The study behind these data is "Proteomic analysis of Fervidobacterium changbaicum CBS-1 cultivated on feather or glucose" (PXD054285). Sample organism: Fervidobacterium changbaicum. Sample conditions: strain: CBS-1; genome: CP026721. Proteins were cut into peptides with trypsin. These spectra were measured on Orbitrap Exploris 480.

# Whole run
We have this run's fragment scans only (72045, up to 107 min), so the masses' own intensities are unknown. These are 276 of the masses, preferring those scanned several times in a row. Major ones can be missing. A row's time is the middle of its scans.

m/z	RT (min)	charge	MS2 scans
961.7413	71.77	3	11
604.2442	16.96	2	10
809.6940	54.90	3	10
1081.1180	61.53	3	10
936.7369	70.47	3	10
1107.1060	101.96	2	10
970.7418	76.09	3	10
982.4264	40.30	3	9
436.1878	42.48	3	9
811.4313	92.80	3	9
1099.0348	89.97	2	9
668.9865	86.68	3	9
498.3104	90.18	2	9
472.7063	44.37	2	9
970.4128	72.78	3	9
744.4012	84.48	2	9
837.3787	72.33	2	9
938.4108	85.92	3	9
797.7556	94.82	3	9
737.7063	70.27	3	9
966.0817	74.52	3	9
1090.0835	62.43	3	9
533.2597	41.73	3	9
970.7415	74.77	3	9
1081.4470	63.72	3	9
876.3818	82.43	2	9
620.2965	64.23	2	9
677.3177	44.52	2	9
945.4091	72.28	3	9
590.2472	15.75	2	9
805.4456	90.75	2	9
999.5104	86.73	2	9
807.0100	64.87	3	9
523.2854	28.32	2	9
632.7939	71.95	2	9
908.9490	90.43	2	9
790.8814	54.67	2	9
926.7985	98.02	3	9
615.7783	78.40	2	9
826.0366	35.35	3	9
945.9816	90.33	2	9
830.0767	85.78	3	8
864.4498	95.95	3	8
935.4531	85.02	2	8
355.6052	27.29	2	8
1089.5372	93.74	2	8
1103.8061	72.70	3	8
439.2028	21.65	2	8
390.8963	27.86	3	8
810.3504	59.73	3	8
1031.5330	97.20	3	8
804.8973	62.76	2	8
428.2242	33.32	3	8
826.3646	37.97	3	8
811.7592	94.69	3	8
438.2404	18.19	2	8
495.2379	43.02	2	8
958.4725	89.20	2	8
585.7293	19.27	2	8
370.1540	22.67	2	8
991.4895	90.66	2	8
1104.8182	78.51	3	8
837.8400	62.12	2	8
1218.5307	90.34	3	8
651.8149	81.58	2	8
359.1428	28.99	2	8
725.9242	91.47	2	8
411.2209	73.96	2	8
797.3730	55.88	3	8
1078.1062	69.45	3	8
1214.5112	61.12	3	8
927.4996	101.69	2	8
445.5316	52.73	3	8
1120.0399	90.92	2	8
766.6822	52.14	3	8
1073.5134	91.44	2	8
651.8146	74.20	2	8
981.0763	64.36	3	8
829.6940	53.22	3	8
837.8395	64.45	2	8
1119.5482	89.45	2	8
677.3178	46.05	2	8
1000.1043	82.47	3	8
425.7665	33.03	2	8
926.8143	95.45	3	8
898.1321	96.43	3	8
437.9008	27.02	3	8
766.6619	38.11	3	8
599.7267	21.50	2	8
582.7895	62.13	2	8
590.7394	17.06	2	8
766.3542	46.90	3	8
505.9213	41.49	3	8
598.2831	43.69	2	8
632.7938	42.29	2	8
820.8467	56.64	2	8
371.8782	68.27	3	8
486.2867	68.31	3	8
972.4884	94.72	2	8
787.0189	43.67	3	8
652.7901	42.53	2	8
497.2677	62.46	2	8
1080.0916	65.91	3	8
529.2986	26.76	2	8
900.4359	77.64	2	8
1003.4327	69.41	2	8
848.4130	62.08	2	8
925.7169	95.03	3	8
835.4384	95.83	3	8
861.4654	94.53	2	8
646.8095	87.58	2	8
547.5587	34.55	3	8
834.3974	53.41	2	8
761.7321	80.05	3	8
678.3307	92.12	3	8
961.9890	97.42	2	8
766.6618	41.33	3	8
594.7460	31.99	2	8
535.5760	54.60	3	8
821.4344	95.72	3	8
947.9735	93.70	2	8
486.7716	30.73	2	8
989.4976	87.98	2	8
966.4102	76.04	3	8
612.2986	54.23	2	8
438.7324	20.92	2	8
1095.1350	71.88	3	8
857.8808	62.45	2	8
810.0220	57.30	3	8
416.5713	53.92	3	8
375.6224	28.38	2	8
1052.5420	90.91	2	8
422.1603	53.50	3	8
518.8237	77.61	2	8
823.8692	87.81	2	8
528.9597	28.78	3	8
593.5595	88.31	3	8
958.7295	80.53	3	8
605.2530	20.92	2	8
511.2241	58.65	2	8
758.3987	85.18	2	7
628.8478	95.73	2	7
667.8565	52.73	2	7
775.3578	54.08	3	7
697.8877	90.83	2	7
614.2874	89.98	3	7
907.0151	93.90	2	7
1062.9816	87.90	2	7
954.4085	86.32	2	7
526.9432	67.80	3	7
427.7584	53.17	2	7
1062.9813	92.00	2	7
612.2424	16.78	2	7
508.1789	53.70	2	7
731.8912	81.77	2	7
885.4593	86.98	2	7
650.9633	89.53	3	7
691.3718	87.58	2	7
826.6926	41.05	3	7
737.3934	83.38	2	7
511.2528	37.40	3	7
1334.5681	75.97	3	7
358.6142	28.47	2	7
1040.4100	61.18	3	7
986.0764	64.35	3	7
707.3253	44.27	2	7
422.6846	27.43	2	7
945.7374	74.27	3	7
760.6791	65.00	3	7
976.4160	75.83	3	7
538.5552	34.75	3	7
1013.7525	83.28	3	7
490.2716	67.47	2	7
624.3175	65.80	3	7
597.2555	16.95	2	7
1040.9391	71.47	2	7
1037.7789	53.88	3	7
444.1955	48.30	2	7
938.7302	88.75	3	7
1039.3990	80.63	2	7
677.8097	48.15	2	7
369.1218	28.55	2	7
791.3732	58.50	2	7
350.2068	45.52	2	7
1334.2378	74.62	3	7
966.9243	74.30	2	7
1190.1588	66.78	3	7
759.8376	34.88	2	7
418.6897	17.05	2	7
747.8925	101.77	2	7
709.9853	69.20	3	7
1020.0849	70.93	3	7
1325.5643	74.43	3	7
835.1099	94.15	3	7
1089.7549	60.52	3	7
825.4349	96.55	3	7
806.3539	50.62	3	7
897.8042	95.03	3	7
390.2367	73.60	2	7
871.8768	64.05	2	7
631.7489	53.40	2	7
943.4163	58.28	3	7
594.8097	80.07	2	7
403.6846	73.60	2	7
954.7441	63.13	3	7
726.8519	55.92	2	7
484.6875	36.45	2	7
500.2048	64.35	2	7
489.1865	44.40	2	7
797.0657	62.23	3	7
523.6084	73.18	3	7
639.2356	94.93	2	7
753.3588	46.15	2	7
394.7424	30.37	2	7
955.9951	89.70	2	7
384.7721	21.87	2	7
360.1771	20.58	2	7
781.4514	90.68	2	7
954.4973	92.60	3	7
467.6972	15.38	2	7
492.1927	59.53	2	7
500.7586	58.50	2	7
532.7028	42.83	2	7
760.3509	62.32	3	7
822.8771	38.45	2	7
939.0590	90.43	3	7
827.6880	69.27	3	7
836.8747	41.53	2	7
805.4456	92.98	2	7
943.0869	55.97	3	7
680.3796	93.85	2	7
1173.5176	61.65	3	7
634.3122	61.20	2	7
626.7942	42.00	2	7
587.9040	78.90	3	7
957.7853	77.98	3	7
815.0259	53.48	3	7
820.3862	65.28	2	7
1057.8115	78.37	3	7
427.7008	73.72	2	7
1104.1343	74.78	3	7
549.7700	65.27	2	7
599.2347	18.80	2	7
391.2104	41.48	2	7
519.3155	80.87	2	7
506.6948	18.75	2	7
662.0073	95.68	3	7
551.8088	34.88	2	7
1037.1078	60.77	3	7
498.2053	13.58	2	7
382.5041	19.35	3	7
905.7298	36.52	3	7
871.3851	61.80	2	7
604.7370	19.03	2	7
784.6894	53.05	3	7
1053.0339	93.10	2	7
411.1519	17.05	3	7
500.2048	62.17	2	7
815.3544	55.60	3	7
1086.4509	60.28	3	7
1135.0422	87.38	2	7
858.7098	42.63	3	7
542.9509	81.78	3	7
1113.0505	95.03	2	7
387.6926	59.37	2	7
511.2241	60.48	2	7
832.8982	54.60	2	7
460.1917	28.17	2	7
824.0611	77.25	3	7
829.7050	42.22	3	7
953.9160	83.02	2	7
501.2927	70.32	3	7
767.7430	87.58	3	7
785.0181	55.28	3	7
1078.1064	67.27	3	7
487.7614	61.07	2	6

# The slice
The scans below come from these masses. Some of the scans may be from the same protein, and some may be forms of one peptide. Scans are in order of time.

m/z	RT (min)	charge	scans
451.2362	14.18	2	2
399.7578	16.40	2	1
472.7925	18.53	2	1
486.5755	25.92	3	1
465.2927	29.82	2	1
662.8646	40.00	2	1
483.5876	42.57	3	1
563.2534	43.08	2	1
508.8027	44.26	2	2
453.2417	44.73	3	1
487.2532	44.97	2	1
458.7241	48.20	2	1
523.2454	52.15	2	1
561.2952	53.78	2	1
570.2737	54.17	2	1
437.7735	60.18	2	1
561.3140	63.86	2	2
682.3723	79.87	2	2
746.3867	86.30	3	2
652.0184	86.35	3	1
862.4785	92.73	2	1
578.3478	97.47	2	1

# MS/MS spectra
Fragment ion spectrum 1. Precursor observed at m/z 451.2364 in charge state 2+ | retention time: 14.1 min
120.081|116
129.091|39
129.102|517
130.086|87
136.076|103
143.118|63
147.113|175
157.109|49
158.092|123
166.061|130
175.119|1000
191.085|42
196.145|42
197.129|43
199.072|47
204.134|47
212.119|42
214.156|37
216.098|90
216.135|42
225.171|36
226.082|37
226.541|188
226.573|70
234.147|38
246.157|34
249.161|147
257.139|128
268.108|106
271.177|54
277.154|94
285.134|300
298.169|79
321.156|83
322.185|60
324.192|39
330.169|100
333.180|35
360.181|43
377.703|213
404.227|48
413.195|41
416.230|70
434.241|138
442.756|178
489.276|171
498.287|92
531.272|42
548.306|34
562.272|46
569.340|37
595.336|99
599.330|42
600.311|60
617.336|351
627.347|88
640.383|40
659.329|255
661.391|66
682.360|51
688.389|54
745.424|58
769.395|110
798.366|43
Hits:
1) FHQSINR (confidence 70%)
Source protein: Aldo/keto reductase (CBS1_06085, A0ABX5QT99), if the peptide is right
Annotation: 120.081 -> immonium F, 157.109 -> y1-H2O, 158.092 -> y1-NH3, 175.119 -> y1, 257.139 -> a2, 285.134 -> b2, 377.703 -> y6(2+), 413.195 -> b3, 489.276 -> y4, 599.330 -> y5-H2O, 600.311 -> y5-NH3, 617.336 -> y5

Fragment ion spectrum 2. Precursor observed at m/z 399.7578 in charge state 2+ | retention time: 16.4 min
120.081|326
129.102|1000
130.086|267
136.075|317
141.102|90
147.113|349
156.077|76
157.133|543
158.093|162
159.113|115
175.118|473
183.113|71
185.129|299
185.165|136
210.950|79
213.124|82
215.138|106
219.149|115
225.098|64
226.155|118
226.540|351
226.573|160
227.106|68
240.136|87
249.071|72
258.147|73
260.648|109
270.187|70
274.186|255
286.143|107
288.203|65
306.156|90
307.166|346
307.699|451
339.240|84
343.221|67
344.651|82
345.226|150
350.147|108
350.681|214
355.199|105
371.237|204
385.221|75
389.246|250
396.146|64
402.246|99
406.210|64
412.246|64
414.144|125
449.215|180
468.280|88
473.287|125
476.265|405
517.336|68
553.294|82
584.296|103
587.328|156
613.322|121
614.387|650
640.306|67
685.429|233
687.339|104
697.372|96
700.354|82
Hits:
1) IAPKLEK (confidence 98%)
Source protein: HEAT repeat-containing protein (CBS1_04115, A0ABX5QRH7)
Annotation: 129.102 -> y1-H2O, 130.086 -> y1-NH3, 147.113 -> y1, 157.133 -> a2, 185.129 -> b2, 258.147 -> y2-H2O, 307.699 -> y5(2+), 339.240 -> int PKL, 343.221 -> y6(2+), 389.246 -> y3, 468.280 -> int PKLE, 517.336 -> y4, 614.387 -> y5, 685.429 -> y6

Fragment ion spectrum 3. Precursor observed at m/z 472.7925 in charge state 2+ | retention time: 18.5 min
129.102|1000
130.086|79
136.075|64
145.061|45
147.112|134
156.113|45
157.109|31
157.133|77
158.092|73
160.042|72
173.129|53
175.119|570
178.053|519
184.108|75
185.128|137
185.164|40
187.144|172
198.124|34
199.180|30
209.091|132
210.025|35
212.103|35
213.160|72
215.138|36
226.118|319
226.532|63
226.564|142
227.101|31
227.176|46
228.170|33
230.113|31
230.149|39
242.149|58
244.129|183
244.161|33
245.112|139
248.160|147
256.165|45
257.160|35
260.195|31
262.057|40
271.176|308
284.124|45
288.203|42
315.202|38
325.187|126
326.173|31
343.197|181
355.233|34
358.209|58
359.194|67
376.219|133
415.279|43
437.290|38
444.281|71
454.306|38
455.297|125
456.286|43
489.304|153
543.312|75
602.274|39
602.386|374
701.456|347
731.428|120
Hits:
1) DKVIIQTK (confidence 99%)
Source protein: Aldo/keto reductase (CBS1_06085, A0ABX5QT99)
Annotation: 129.102 -> y1-H2O, 130.086 -> y1-NH3, 147.112 -> y1, 226.118 -> b2-H2O, 227.101 -> b2-NH3, 230.149 -> y2-H2O, 244.129 -> b2, 248.160 -> y2, 315.202 -> a3, 325.187 -> b3-H2O, 326.173 -> b3-NH3, 343.197 -> b3, 355.233 -> int IIQ, 358.209 -> y3-H2O, 359.194 -> y3-NH3, 376.219 -> y3, 415.279 -> y7(2+), 456.286 -> b4, 489.304 -> y4, 602.386 -> y5, 701.456 -> y6

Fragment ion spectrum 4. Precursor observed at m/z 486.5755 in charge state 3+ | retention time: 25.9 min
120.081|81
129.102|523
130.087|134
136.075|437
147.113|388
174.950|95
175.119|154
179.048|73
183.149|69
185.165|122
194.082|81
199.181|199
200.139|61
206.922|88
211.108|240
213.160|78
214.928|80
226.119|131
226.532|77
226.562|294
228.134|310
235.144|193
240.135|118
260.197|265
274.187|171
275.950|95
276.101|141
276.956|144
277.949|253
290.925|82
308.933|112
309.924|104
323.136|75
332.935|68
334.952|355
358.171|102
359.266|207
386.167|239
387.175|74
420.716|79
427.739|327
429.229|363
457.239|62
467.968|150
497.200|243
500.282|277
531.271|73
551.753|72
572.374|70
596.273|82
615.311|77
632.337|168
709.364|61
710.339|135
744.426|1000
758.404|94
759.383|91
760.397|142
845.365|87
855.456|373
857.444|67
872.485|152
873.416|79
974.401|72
Hits:
1) LLEKEDDDPEVR (confidence 90%)
Source protein: HEAT repeat-containing protein (CBS1_04115, A0ABX5QRH7)
Annotation: 175.119 -> y1, 199.181 -> a2, 274.187 -> y2, 500.282 -> y4, 551.753 -> y9(2+), 615.311 -> y5, 845.365 -> y7, 974.401 -> y8

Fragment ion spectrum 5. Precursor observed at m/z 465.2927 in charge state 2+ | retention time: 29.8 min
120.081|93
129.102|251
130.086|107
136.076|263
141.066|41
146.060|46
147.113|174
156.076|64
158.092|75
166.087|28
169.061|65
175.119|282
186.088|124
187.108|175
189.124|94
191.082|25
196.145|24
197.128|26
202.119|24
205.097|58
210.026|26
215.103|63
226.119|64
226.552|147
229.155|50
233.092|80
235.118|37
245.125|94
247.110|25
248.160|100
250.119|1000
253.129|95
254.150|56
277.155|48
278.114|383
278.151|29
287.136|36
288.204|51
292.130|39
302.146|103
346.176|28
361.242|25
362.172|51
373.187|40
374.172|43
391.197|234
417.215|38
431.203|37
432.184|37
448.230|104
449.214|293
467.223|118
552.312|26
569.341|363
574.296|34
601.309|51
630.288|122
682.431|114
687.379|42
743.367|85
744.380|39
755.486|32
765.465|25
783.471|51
Hits:
1) RLIADITK (confidence 90%)
Source protein: HEAT repeat-containing protein (CBS1_04115, A0ABX5QRH7)
Annotation: 129.102 -> y1-H2O, 130.086 -> y1-NH3, 147.113 -> y1, 248.160 -> y2, 361.242 -> y3, 552.312 -> b5-NH3, 569.341 -> b5, 765.465 -> b7-H2O, 783.471 -> b7

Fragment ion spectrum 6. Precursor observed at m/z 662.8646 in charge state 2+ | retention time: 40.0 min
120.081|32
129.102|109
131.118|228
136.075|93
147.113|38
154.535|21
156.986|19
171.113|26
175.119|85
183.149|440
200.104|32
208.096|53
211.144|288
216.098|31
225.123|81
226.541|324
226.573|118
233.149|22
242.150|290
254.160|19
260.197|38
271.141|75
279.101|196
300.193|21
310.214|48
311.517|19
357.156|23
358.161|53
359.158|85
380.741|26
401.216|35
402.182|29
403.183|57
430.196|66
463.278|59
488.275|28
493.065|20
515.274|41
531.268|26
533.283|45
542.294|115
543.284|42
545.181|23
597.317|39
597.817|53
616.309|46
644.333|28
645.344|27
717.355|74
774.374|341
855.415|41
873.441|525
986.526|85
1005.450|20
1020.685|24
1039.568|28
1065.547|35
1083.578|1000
Hits:
1) IQPIVGTTNPER (confidence 99%)
Source protein: Aldo/keto reductase (CBS1_06085, A0ABX5QT99)
Annotation: 175.119 -> y1, 183.149 -> int PI-CO, 211.144 -> int PI, 216.098 -> int TN, 225.123 -> b2-NH3, 242.150 -> b2, 310.214 -> int PIV, 401.216 -> y3, 533.283 -> y10-H2O(2+), 542.294 -> y10(2+), 597.317 -> y11-H2O(2+), 597.817 -> y11-H2O(2+) M+1, 616.309 -> y5, 717.355 -> y6, 774.374 -> y7, 873.441 -> y8, 986.526 -> y9, 1083.578 -> y10

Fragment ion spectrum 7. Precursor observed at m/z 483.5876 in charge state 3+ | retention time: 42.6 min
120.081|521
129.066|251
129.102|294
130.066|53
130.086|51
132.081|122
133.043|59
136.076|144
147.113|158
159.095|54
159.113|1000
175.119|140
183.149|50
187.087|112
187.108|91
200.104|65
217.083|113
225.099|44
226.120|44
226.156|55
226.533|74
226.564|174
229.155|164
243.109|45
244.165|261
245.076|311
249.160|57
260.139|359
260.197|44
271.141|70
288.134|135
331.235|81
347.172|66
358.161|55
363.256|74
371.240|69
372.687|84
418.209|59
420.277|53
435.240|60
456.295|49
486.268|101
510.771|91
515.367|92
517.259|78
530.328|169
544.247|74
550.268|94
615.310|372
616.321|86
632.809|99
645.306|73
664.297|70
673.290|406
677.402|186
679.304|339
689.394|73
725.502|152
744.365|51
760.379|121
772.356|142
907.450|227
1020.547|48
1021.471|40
Hits:
1) GGGRSEEVFAQALK (confidence 99%)
Source protein: Aldo/keto reductase (CBS1_06085, A0ABX5QT99)
Annotation: 120.081 -> immonium F, 129.102 -> y1-H2O, 130.086 -> y1-NH3, 147.113 -> y1, 260.197 -> y2, 271.141 -> int AQA, 331.235 -> y3, 347.172 -> int FAQ, 358.161 -> int EEV, 418.209 -> int FAQA, 530.328 -> y5, 544.247 -> b6, 673.290 -> b7, 677.402 -> y6, 744.365 -> a8, 772.356 -> b8

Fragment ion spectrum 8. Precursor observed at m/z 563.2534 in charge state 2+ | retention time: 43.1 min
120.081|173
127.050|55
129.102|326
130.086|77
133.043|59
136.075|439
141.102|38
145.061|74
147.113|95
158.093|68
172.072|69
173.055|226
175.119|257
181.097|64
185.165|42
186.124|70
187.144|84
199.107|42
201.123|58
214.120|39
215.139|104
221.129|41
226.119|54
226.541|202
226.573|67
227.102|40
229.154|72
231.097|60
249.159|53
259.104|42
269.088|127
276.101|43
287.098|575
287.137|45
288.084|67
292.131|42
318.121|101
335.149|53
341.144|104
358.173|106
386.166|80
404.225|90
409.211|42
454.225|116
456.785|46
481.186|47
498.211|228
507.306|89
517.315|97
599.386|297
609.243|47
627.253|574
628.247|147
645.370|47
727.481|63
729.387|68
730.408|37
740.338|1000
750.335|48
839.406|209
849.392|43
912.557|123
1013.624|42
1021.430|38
Hits:
1) DGNVLEYC[+57.0215]R (confidence 99%)
Source protein: Aldo/keto reductase (CBS1_06085, A0ABX5QT99)
Annotation: 133.043 -> immonium C(cam), 136.075 -> immonium Y, 145.061 -> a2, 158.093 -> y1-NH3, 172.072 -> int GN, 173.055 -> b2, 175.119 -> y1, 186.124 -> int NV-CO, 214.120 -> int NV, 259.104 -> a3, 269.088 -> b3-H2O, 287.098 -> b3, 318.121 -> y2-NH3, 335.149 -> y2, 358.173 -> a4, 386.166 -> b4, 481.186 -> y3-NH3, 498.211 -> y3, 609.243 -> y4-H2O, 627.253 -> y4, 740.338 -> y5, 839.406 -> y6

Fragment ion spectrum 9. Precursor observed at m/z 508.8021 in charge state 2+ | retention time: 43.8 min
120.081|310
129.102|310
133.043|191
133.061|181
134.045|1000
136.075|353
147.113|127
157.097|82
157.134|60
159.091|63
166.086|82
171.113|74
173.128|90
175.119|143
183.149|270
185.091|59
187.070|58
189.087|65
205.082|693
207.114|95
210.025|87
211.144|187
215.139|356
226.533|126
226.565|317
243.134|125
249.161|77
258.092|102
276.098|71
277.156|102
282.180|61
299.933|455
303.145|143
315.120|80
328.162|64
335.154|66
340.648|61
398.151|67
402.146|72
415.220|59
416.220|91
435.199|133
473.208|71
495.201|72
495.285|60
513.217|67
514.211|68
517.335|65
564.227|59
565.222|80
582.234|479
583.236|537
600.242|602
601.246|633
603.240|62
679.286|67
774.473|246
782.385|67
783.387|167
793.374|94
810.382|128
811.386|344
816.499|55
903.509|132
Hits:
1) IEGTVAISVK (confidence 60%)
Source protein: Oxidoreductase (CBS1_01840, A0ABX5QQ59), if the peptide is right
Annotation: 129.102 -> y1-H2O, 147.113 -> y1, 215.139 -> a2, 243.134 -> b2, 517.335 -> y5, 774.473 -> y8, 903.509 -> y9

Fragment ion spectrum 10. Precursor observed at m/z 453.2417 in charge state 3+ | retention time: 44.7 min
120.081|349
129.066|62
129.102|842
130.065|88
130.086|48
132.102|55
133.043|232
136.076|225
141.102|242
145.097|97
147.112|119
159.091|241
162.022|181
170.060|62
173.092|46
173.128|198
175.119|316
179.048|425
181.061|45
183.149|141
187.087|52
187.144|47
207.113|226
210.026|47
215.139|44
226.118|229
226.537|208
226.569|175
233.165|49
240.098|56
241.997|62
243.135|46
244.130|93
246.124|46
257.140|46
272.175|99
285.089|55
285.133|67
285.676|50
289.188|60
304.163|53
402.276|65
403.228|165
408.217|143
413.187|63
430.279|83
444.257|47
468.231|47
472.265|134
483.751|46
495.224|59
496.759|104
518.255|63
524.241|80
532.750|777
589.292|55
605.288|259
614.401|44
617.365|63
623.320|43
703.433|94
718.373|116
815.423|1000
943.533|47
Hits:
1) IWDKPISDVER (confidence 99%)
Source protein: Aldo/keto reductase (CBS1_06085, A0ABX5QT99)
Annotation: 159.091 -> immonium W, 175.119 -> y1, 272.175 -> a2, 304.163 -> y2, 403.228 -> y3, 408.217 -> y7(2+), 472.265 -> y8(2+), 518.255 -> y4, 605.288 -> y5, 623.320 -> b5-NH3, 718.373 -> y6, 815.423 -> y7, 943.533 -> y8

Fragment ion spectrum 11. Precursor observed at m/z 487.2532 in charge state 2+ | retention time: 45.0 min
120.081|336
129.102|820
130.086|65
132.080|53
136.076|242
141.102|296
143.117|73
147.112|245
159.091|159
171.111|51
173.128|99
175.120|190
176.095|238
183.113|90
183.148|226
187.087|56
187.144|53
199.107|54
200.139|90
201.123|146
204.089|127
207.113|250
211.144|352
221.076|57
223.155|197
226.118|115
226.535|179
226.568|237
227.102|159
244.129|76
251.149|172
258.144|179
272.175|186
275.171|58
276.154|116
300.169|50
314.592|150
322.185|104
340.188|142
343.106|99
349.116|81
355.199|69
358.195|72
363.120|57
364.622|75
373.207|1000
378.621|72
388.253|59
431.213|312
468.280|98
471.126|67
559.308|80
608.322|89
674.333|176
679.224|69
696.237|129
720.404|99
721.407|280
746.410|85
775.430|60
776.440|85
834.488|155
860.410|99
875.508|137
Compared with scan 10, the neutral mass is about 384.21 Da lighter. Moved by the same mass: that scan's y5 to 221.076 (y2 here), y7 to 431.213 (y4 here), y8 to 559.308 (y5 here).
Hits:
1) IWDKPISD (confidence 85%)
Source protein: Aldo/keto reductase (CBS1_06085, A0ABX5QT99)
Annotation: 159.091 -> immonium W, 221.076 -> y2, 272.175 -> a2, 300.169 -> b2, 431.213 -> y4, 559.308 -> y5, 674.333 -> y6, 860.410 -> y7

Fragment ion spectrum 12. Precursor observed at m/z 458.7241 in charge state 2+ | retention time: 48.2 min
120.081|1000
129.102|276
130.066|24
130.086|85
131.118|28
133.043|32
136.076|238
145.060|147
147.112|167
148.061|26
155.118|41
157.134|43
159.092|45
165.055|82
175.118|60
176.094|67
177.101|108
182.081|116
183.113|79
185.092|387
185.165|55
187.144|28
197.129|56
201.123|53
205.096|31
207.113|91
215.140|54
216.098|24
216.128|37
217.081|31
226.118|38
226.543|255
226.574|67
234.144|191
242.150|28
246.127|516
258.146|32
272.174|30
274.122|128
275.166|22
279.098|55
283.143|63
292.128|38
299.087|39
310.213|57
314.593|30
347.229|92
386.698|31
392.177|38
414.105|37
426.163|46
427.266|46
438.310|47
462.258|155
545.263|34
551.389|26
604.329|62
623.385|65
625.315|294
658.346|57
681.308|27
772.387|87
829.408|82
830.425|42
Hits:
1) SGFYDLSK (confidence 99%)
Source protein: Aldo/keto reductase (CBS1_06085, A0ABX5QT99)
Annotation: 120.081 -> immonium F, 129.102 -> y1-H2O, 130.086 -> y1-NH3, 136.076 -> immonium Y, 145.060 -> b2, 147.112 -> y1, 177.101 -> int GF-CO, 183.113 -> int LS-H2O, 201.123 -> int LS, 205.096 -> int GF, 234.144 -> y2, 274.122 -> b3-H2O, 279.098 -> int YD, 292.128 -> b3, 347.229 -> y3, 386.698 -> y6(2+), 426.163 -> int FYD, 462.258 -> y4, 625.315 -> y5, 772.387 -> y6, 829.408 -> y7

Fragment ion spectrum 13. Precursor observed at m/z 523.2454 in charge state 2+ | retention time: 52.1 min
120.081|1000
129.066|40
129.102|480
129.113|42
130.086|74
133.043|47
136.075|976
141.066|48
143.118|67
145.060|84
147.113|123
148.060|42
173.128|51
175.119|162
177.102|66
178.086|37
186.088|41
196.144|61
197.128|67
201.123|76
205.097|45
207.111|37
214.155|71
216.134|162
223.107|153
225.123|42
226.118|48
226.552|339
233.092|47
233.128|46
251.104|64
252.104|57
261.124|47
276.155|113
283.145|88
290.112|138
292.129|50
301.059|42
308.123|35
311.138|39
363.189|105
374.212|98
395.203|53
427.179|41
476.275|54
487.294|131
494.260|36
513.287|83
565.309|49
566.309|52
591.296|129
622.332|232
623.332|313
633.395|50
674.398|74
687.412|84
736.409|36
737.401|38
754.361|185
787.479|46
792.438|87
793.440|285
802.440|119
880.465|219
Compared with scan 12, the neutral mass is about 129.04 Da heavier. The peaks in common include that scan's b2 and b3. Moved by the same mass: scan 12's y1 to 276.155 (y2 here), y2 to 363.189 (y3 here), y3 to 476.275 (y4 here), y4 to 591.296 (y5 here), y5 to 754.361 (y6 here).
Hits:
1) SGFYDLSKE (confidence 95%)
Source protein: Aldo/keto reductase (CBS1_06085, A0ABX5QT99)
Annotation: 120.081 -> immonium F, 136.075 -> immonium Y, 145.060 -> b2, 148.060 -> y1, 276.155 -> y2, 292.129 -> b3, 363.189 -> y3, 476.275 -> y4, 591.296 -> y5, 754.361 -> y6

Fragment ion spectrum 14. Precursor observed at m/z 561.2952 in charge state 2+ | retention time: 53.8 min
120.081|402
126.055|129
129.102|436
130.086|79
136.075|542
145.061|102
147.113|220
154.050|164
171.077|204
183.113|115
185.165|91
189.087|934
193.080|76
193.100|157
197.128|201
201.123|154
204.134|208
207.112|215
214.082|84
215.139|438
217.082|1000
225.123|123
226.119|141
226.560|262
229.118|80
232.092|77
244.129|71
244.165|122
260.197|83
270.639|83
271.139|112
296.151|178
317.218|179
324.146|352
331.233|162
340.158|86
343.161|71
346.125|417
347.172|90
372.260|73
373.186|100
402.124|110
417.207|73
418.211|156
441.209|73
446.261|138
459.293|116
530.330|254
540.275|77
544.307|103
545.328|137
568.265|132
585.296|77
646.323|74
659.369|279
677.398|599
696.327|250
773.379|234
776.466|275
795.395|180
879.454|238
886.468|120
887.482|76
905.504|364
Relative to scan 7, the neutral mass is about 327.17 Da lighter. Shared peaks include scan 7's y1, y2, y3, y5 and y6. Shifted by that mass: scan 7's b6 to 217.082 (b2 here), b7 to 346.125 (b3 here).
Hits:
1) SEEVFAQALK (confidence 99%)
Source protein: Aldo/keto reductase (CBS1_06085, A0ABX5QT99)
Annotation: 120.081 -> immonium F, 129.102 -> y1-H2O, 130.086 -> y1-NH3, 147.113 -> y1, 189.087 -> a2, 217.082 -> b2, 260.197 -> y2, 271.139 -> int AQA, 331.233 -> y3, 346.125 -> b3, 347.172 -> int FAQ, 418.211 -> int FAQA, 459.293 -> y4, 530.330 -> y5, 677.398 -> y6, 776.466 -> y7, 905.504 -> y8

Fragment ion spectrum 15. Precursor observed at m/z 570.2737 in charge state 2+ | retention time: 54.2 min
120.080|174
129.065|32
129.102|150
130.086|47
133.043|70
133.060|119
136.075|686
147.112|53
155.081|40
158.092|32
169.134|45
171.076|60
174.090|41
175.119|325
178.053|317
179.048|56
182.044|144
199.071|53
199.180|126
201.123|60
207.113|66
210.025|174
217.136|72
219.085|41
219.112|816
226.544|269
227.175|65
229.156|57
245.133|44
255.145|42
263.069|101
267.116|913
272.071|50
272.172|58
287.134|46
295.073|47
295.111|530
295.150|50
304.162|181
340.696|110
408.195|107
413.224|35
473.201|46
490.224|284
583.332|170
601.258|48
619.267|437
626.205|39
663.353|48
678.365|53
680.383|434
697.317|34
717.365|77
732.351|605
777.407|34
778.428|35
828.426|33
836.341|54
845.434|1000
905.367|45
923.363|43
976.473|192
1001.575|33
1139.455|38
Hits:
1) YMLLEGEER (confidence 99%)
Source protein: HEAT repeat-containing protein (CBS1_04115, A0ABX5QRH7)
Annotation: 136.075 -> immonium Y, 158.092 -> y1-NH3, 175.119 -> y1, 199.180 -> int LL-CO, 217.136 -> int ML-CO, 227.175 -> int LL, 245.133 -> int ML, 267.116 -> a2, 287.134 -> y2-NH3, 295.111 -> b2, 304.162 -> y2, 408.195 -> b3, 473.201 -> y4-NH3, 490.224 -> y4, 601.258 -> y5-H2O, 619.267 -> y5, 732.351 -> y6, 845.434 -> y7, 976.473 -> y8

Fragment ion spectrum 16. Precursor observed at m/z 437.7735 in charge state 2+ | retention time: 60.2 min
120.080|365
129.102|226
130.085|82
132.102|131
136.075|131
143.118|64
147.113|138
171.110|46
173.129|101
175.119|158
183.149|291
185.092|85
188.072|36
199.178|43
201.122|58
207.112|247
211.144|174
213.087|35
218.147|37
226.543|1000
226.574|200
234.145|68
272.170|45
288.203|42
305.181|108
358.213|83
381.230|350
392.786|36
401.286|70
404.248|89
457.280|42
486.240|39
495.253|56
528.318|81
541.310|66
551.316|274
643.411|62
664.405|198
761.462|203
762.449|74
Hits:
1) IPLFVASK (confidence 99%)
Source protein: Oxidoreductase (CBS1_01840, A0ABX5QQ59)
Annotation: 120.080 -> immonium F, 129.102 -> y1-H2O, 130.085 -> y1-NH3, 147.113 -> y1, 183.149 -> a2, 211.144 -> b2, 234.145 -> y2, 305.181 -> y3, 358.213 -> int PLF, 381.230 -> y7(2+), 404.248 -> y4, 457.280 -> int PLFV, 528.318 -> int PLFVA, 551.316 -> y5, 664.405 -> y6, 761.462 -> y7

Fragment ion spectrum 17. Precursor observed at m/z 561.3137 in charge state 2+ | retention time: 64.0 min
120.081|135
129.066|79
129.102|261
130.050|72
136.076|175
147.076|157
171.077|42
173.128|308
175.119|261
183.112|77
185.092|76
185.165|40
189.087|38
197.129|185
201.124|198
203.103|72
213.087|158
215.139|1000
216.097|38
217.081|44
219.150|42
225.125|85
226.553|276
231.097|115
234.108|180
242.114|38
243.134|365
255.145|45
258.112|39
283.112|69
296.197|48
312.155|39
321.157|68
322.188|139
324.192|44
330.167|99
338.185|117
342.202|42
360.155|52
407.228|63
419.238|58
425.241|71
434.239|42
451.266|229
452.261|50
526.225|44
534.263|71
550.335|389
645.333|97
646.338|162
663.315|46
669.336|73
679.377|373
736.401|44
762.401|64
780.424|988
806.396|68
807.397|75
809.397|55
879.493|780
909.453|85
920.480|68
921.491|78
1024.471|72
Hits:
1) EIVTEVLYR (confidence 99%)
Source protein: HEAT repeat-containing protein (CBS1_04115, A0ABX5QRH7)
Annotation: 136.076 -> immonium Y, 173.128 -> int VT-CO, 175.119 -> y1, 183.112 -> int VT-H2O, 201.124 -> int VT, 203.103 -> int TE-CO, 213.087 -> int TE-H2O, 215.139 -> a2, 225.125 -> b2-H2O, 231.097 -> int TE, 243.134 -> b2, 312.155 -> int VTE-H2O, 321.157 -> y2-NH3, 324.192 -> b3-H2O, 330.167 -> int VTE, 338.185 -> y2, 342.202 -> b3, 425.241 -> b4-H2O, 434.239 -> y3-NH3, 451.266 -> y3, 550.335 -> y4, 679.377 -> y5, 780.424 -> y6, 879.493 -> y7

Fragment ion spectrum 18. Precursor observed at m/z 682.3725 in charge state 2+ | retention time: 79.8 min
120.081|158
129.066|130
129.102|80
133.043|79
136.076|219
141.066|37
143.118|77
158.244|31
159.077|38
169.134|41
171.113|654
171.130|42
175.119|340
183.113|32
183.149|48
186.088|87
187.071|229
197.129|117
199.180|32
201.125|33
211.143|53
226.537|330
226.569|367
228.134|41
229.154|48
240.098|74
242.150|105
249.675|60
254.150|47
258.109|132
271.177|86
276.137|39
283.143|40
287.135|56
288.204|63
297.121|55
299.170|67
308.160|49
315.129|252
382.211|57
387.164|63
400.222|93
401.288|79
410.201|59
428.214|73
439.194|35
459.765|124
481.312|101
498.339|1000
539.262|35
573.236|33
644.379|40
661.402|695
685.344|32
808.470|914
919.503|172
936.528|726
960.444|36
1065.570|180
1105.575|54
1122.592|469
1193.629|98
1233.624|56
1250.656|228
Hits:
1) LGAGEQFYPLLR (confidence 99%)
Source protein: HEAT repeat-containing protein (CBS1_04115, A0ABX5QRH7)
Annotation: 120.081 -> immonium F, 129.066 -> int GA, 136.076 -> immonium Y, 143.118 -> a2, 159.077 -> int GE-CO, 171.113 -> b2, 175.119 -> y1, 183.149 -> int PL-CO, 186.088 -> int GAG, 187.071 -> int GE, 211.143 -> int PL, 240.098 -> int EQ-H2O, 242.150 -> b3, 258.109 -> int EQ, 271.177 -> y2-NH3, 288.204 -> y2, 297.121 -> int GEQ-H2O, 299.170 -> b4, 315.129 -> int GEQ, 400.222 -> a5, 401.288 -> y3, 410.201 -> b5-H2O, 428.214 -> b5, 439.194 -> int QFY, 481.312 -> y4-NH3, 498.339 -> y4, 644.379 -> y5-NH3, 661.402 -> y5, 808.470 -> y6, 919.503 -> y7-NH3, 936.528 -> y7, 1065.570 -> y8, 1105.575 -> y9-NH3, 1122.592 -> y9, 1193.629 -> y10, 1233.624 -> y11-NH3, 1250.656 -> y11

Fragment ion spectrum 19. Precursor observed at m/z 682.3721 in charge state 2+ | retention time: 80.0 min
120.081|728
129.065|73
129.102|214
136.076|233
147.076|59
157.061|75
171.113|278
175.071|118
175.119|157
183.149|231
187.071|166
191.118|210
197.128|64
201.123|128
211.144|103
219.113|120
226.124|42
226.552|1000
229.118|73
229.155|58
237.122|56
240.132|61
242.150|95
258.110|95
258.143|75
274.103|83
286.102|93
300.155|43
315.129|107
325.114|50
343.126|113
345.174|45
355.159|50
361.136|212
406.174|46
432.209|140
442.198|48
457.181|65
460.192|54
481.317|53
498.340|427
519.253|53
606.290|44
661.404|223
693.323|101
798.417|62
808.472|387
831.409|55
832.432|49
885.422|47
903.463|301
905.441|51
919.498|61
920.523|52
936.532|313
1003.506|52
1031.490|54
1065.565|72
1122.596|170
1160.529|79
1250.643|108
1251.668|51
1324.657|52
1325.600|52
Same precursor as scan 18 and at about the same time. The peaks in common include scan 18's y1, y4, y5, y6, y7, y8, y9 and y11.
Hits:
1) LGAGEQFYPLLR (confidence 99%)
Source protein: HEAT repeat-containing protein (CBS1_04115, A0ABX5QRH7)
Annotation: 120.081 -> immonium F, 136.076 -> immonium Y, 171.113 -> b2, 175.119 -> y1, 242.150 -> b3, 258.110 -> int AGE, 315.129 -> int GEQ, 481.317 -> y4-NH3, 498.340 -> y4, 661.404 -> y5, 808.472 -> y6, 919.498 -> y7-NH3, 936.532 -> y7, 1065.565 -> y8, 1122.596 -> y9, 1250.643 -> y11

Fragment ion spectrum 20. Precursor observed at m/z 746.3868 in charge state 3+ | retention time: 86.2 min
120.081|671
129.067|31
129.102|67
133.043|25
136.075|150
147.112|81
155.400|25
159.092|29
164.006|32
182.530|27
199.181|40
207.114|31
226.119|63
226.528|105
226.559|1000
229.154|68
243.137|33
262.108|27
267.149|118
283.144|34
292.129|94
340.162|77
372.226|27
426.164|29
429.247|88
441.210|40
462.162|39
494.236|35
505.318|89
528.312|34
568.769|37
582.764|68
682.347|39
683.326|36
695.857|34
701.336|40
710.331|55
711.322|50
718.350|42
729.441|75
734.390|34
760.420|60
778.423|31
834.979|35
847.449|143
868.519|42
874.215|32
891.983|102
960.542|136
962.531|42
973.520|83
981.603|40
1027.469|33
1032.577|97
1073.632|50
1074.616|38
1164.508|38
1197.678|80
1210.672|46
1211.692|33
Hits:
1) SGFYDLSKEHIISSVENALK (confidence 90%)
Source protein: Aldo/keto reductase (CBS1_06085, A0ABX5QT99)
Annotation: 120.081 -> immonium F, 129.102 -> y1-H2O, 136.075 -> immonium Y, 147.112 -> y1, 292.129 -> b3, 426.164 -> int FYD, 441.210 -> b8-NH3(2+), 528.312 -> y10-H2O(2+), 582.764 -> b10(2+), 695.857 -> b12(2+), 760.420 -> y7, 847.449 -> y8, 891.983 -> y16(2+), 960.542 -> y9, 973.520 -> y17(2+), 1027.469 -> b9, 1073.632 -> y10, 1210.672 -> y11
Likely interfering peptide: FFSEIQVLVGPQK, 2+, precursor 746.41. Ions: 372.226 -> y3, 429.247 -> y4, 868.519 -> y8, 981.603 -> y9, 1197.678 -> y11

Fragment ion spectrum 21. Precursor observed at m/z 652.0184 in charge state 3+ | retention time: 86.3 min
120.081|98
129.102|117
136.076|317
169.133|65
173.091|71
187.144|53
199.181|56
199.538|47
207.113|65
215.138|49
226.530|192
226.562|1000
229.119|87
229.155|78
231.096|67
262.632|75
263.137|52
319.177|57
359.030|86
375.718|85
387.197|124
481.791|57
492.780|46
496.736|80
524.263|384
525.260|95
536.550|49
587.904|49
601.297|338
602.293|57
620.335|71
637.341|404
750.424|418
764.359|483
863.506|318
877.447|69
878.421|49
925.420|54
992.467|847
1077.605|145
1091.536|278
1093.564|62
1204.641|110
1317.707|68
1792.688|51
Hits:
1) RLDTDYIDVLLLHRPD (confidence 99%)
Source protein: Aldo/keto reductase (CBS1_06085, A0ABX5QT99)
Annotation: 136.076 -> immonium Y, 229.119 -> int LD, 231.096 -> y2, 262.632 -> y4(2+), 319.177 -> y5(2+), 375.718 -> y6(2+), 387.197 -> y3, 481.791 -> y8(2+), 496.736 -> b8(2+), 524.263 -> y4, 601.297 -> b5, 637.341 -> y5, 750.424 -> y6, 764.359 -> b6, 863.506 -> y7, 877.447 -> b7, 992.467 -> b8, 1077.605 -> y9, 1091.536 -> b9, 1204.641 -> b10, 1317.707 -> b11

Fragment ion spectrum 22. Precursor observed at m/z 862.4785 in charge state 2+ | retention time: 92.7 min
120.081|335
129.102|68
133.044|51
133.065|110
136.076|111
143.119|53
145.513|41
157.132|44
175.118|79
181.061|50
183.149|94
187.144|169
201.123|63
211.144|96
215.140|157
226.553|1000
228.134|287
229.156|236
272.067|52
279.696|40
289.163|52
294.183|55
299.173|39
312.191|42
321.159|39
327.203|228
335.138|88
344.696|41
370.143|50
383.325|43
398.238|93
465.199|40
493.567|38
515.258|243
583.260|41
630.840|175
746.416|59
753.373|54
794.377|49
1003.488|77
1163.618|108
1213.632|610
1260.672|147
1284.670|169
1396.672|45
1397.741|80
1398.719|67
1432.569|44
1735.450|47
Hits:
1) LNVLAPLGNAFVPENR (confidence 99%)
Source protein: Oxidoreductase (CBS1_01840, A0ABX5QQ59)
Annotation: 120.081 -> immonium F, 175.118 -> y1, 228.134 -> b2, 289.163 -> y2, 327.203 -> b3, 398.238 -> int NVLA, 515.258 -> y4, 1003.488 -> y9, 1213.632 -> y11, 1284.670 -> y12, 1397.741 -> y13

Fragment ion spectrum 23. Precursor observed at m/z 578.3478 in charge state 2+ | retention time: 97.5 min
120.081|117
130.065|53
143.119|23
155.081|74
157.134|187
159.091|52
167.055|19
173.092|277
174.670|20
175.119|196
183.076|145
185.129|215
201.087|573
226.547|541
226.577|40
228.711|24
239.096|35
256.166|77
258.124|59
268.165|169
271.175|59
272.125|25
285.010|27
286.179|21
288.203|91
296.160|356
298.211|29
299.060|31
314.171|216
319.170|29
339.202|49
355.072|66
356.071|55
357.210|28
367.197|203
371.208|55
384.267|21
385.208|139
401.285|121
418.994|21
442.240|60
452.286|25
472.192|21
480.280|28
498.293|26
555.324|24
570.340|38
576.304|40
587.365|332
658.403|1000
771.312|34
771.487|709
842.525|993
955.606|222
Hits:
1) EAIAIAWILR (confidence 99%)
Source protein: Aldo/keto reductase (CBS1_06085, A0ABX5QT99)
Annotation: 157.134 -> int AI-CO, 159.091 -> immonium W, 173.092 -> a2, 175.119 -> y1, 183.076 -> b2-H2O, 185.129 -> int AI, 201.087 -> b2, 256.166 -> int AIA, 258.124 -> int AW, 271.175 -> y2-NH3, 286.179 -> a3, 288.203 -> y2, 296.160 -> b3-H2O, 298.211 -> int IAI, 314.171 -> b3, 357.210 -> a4, 367.197 -> b4-H2O, 371.208 -> int IAW, 385.208 -> b4, 401.285 -> y3, 480.280 -> b5-H2O, 498.293 -> b5, 570.340 -> y4-NH3, 587.365 -> y4, 658.403 -> y5, 771.487 -> y6, 842.525 -> y7, 955.606 -> y8

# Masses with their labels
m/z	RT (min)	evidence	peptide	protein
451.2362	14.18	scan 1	FHQSINR (uncertain)	Aldo/keto reductase (A0ABX5QT99), if the peptide is right
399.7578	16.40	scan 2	IAPKLEK	HEAT repeat-containing protein (A0ABX5QRH7)
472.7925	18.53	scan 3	DKVIIQTK	Aldo/keto reductase (A0ABX5QT99)
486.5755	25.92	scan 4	LLEKEDDDPEVR	HEAT repeat-containing protein (A0ABX5QRH7)
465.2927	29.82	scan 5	RLIADITK	HEAT repeat-containing protein (A0ABX5QRH7)
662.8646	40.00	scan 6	IQPIVGTTNPER	Aldo/keto reductase (A0ABX5QT99)
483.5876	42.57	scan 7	GGGRSEEVFAQALK	Aldo/keto reductase (A0ABX5QT99)
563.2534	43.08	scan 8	DGNVLEYC[+57.0215]R	Aldo/keto reductase (A0ABX5QT99)
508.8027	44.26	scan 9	IEGTVAISVK (uncertain)	Oxidoreductase (A0ABX5QQ59), if the peptide is right
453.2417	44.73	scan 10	IWDKPISDVER	Aldo/keto reductase (A0ABX5QT99)
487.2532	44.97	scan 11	IWDKPISD	Aldo/keto reductase (A0ABX5QT99)
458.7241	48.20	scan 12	SGFYDLSK	Aldo/keto reductase (A0ABX5QT99)
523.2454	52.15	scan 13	SGFYDLSKE	Aldo/keto reductase (A0ABX5QT99)
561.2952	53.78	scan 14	SEEVFAQALK	Aldo/keto reductase (A0ABX5QT99)
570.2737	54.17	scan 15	YMLLEGEER	HEAT repeat-containing protein (A0ABX5QRH7)
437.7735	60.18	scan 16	IPLFVASK	Oxidoreductase (A0ABX5QQ59)
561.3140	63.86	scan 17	EIVTEVLYR	HEAT repeat-containing protein (A0ABX5QRH7)
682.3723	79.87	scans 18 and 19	LGAGEQFYPLLR	HEAT repeat-containing protein (A0ABX5QRH7)
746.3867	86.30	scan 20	SGFYDLSKEHIISSVENALK	Aldo/keto reductase (A0ABX5QT99)
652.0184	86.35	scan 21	RLDTDYIDVLLLHRPD	Aldo/keto reductase (A0ABX5QT99)
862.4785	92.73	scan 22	LNVLAPLGNAFVPENR	Oxidoreductase (A0ABX5QQ59)
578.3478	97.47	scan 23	EAIAIAWILR	Aldo/keto reductase (A0ABX5QT99)

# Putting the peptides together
- Scans 2, 4, 5, 15, 17, 18 and 19: 6 peptides of HEAT repeat-containing protein (CBS1_04115, A0ABX5QRH7). These scans cover residues 53-73, 78-84, 114-121 and 142-162 of its 234 residues.
- Scans 3, 6, 7, 8, 10, 11, 12, 13, 14, 20, 21 and 23: 12 peptides of Aldo/keto reductase (CBS1_06085, A0ABX5QT99). These scans cover residues 22-32, 52-65, 72-79, 84-119, 196-204, 254-263 and 268-279 of its 308 residues. Scan 1 may belong here too.
- Scans 16 and 22: 2 peptides of Oxidoreductase (CBS1_01840, A0ABX5QQ59). These scans cover residues 89-104 and 127-134 of its 237 residues. Scan 9 may belong here too.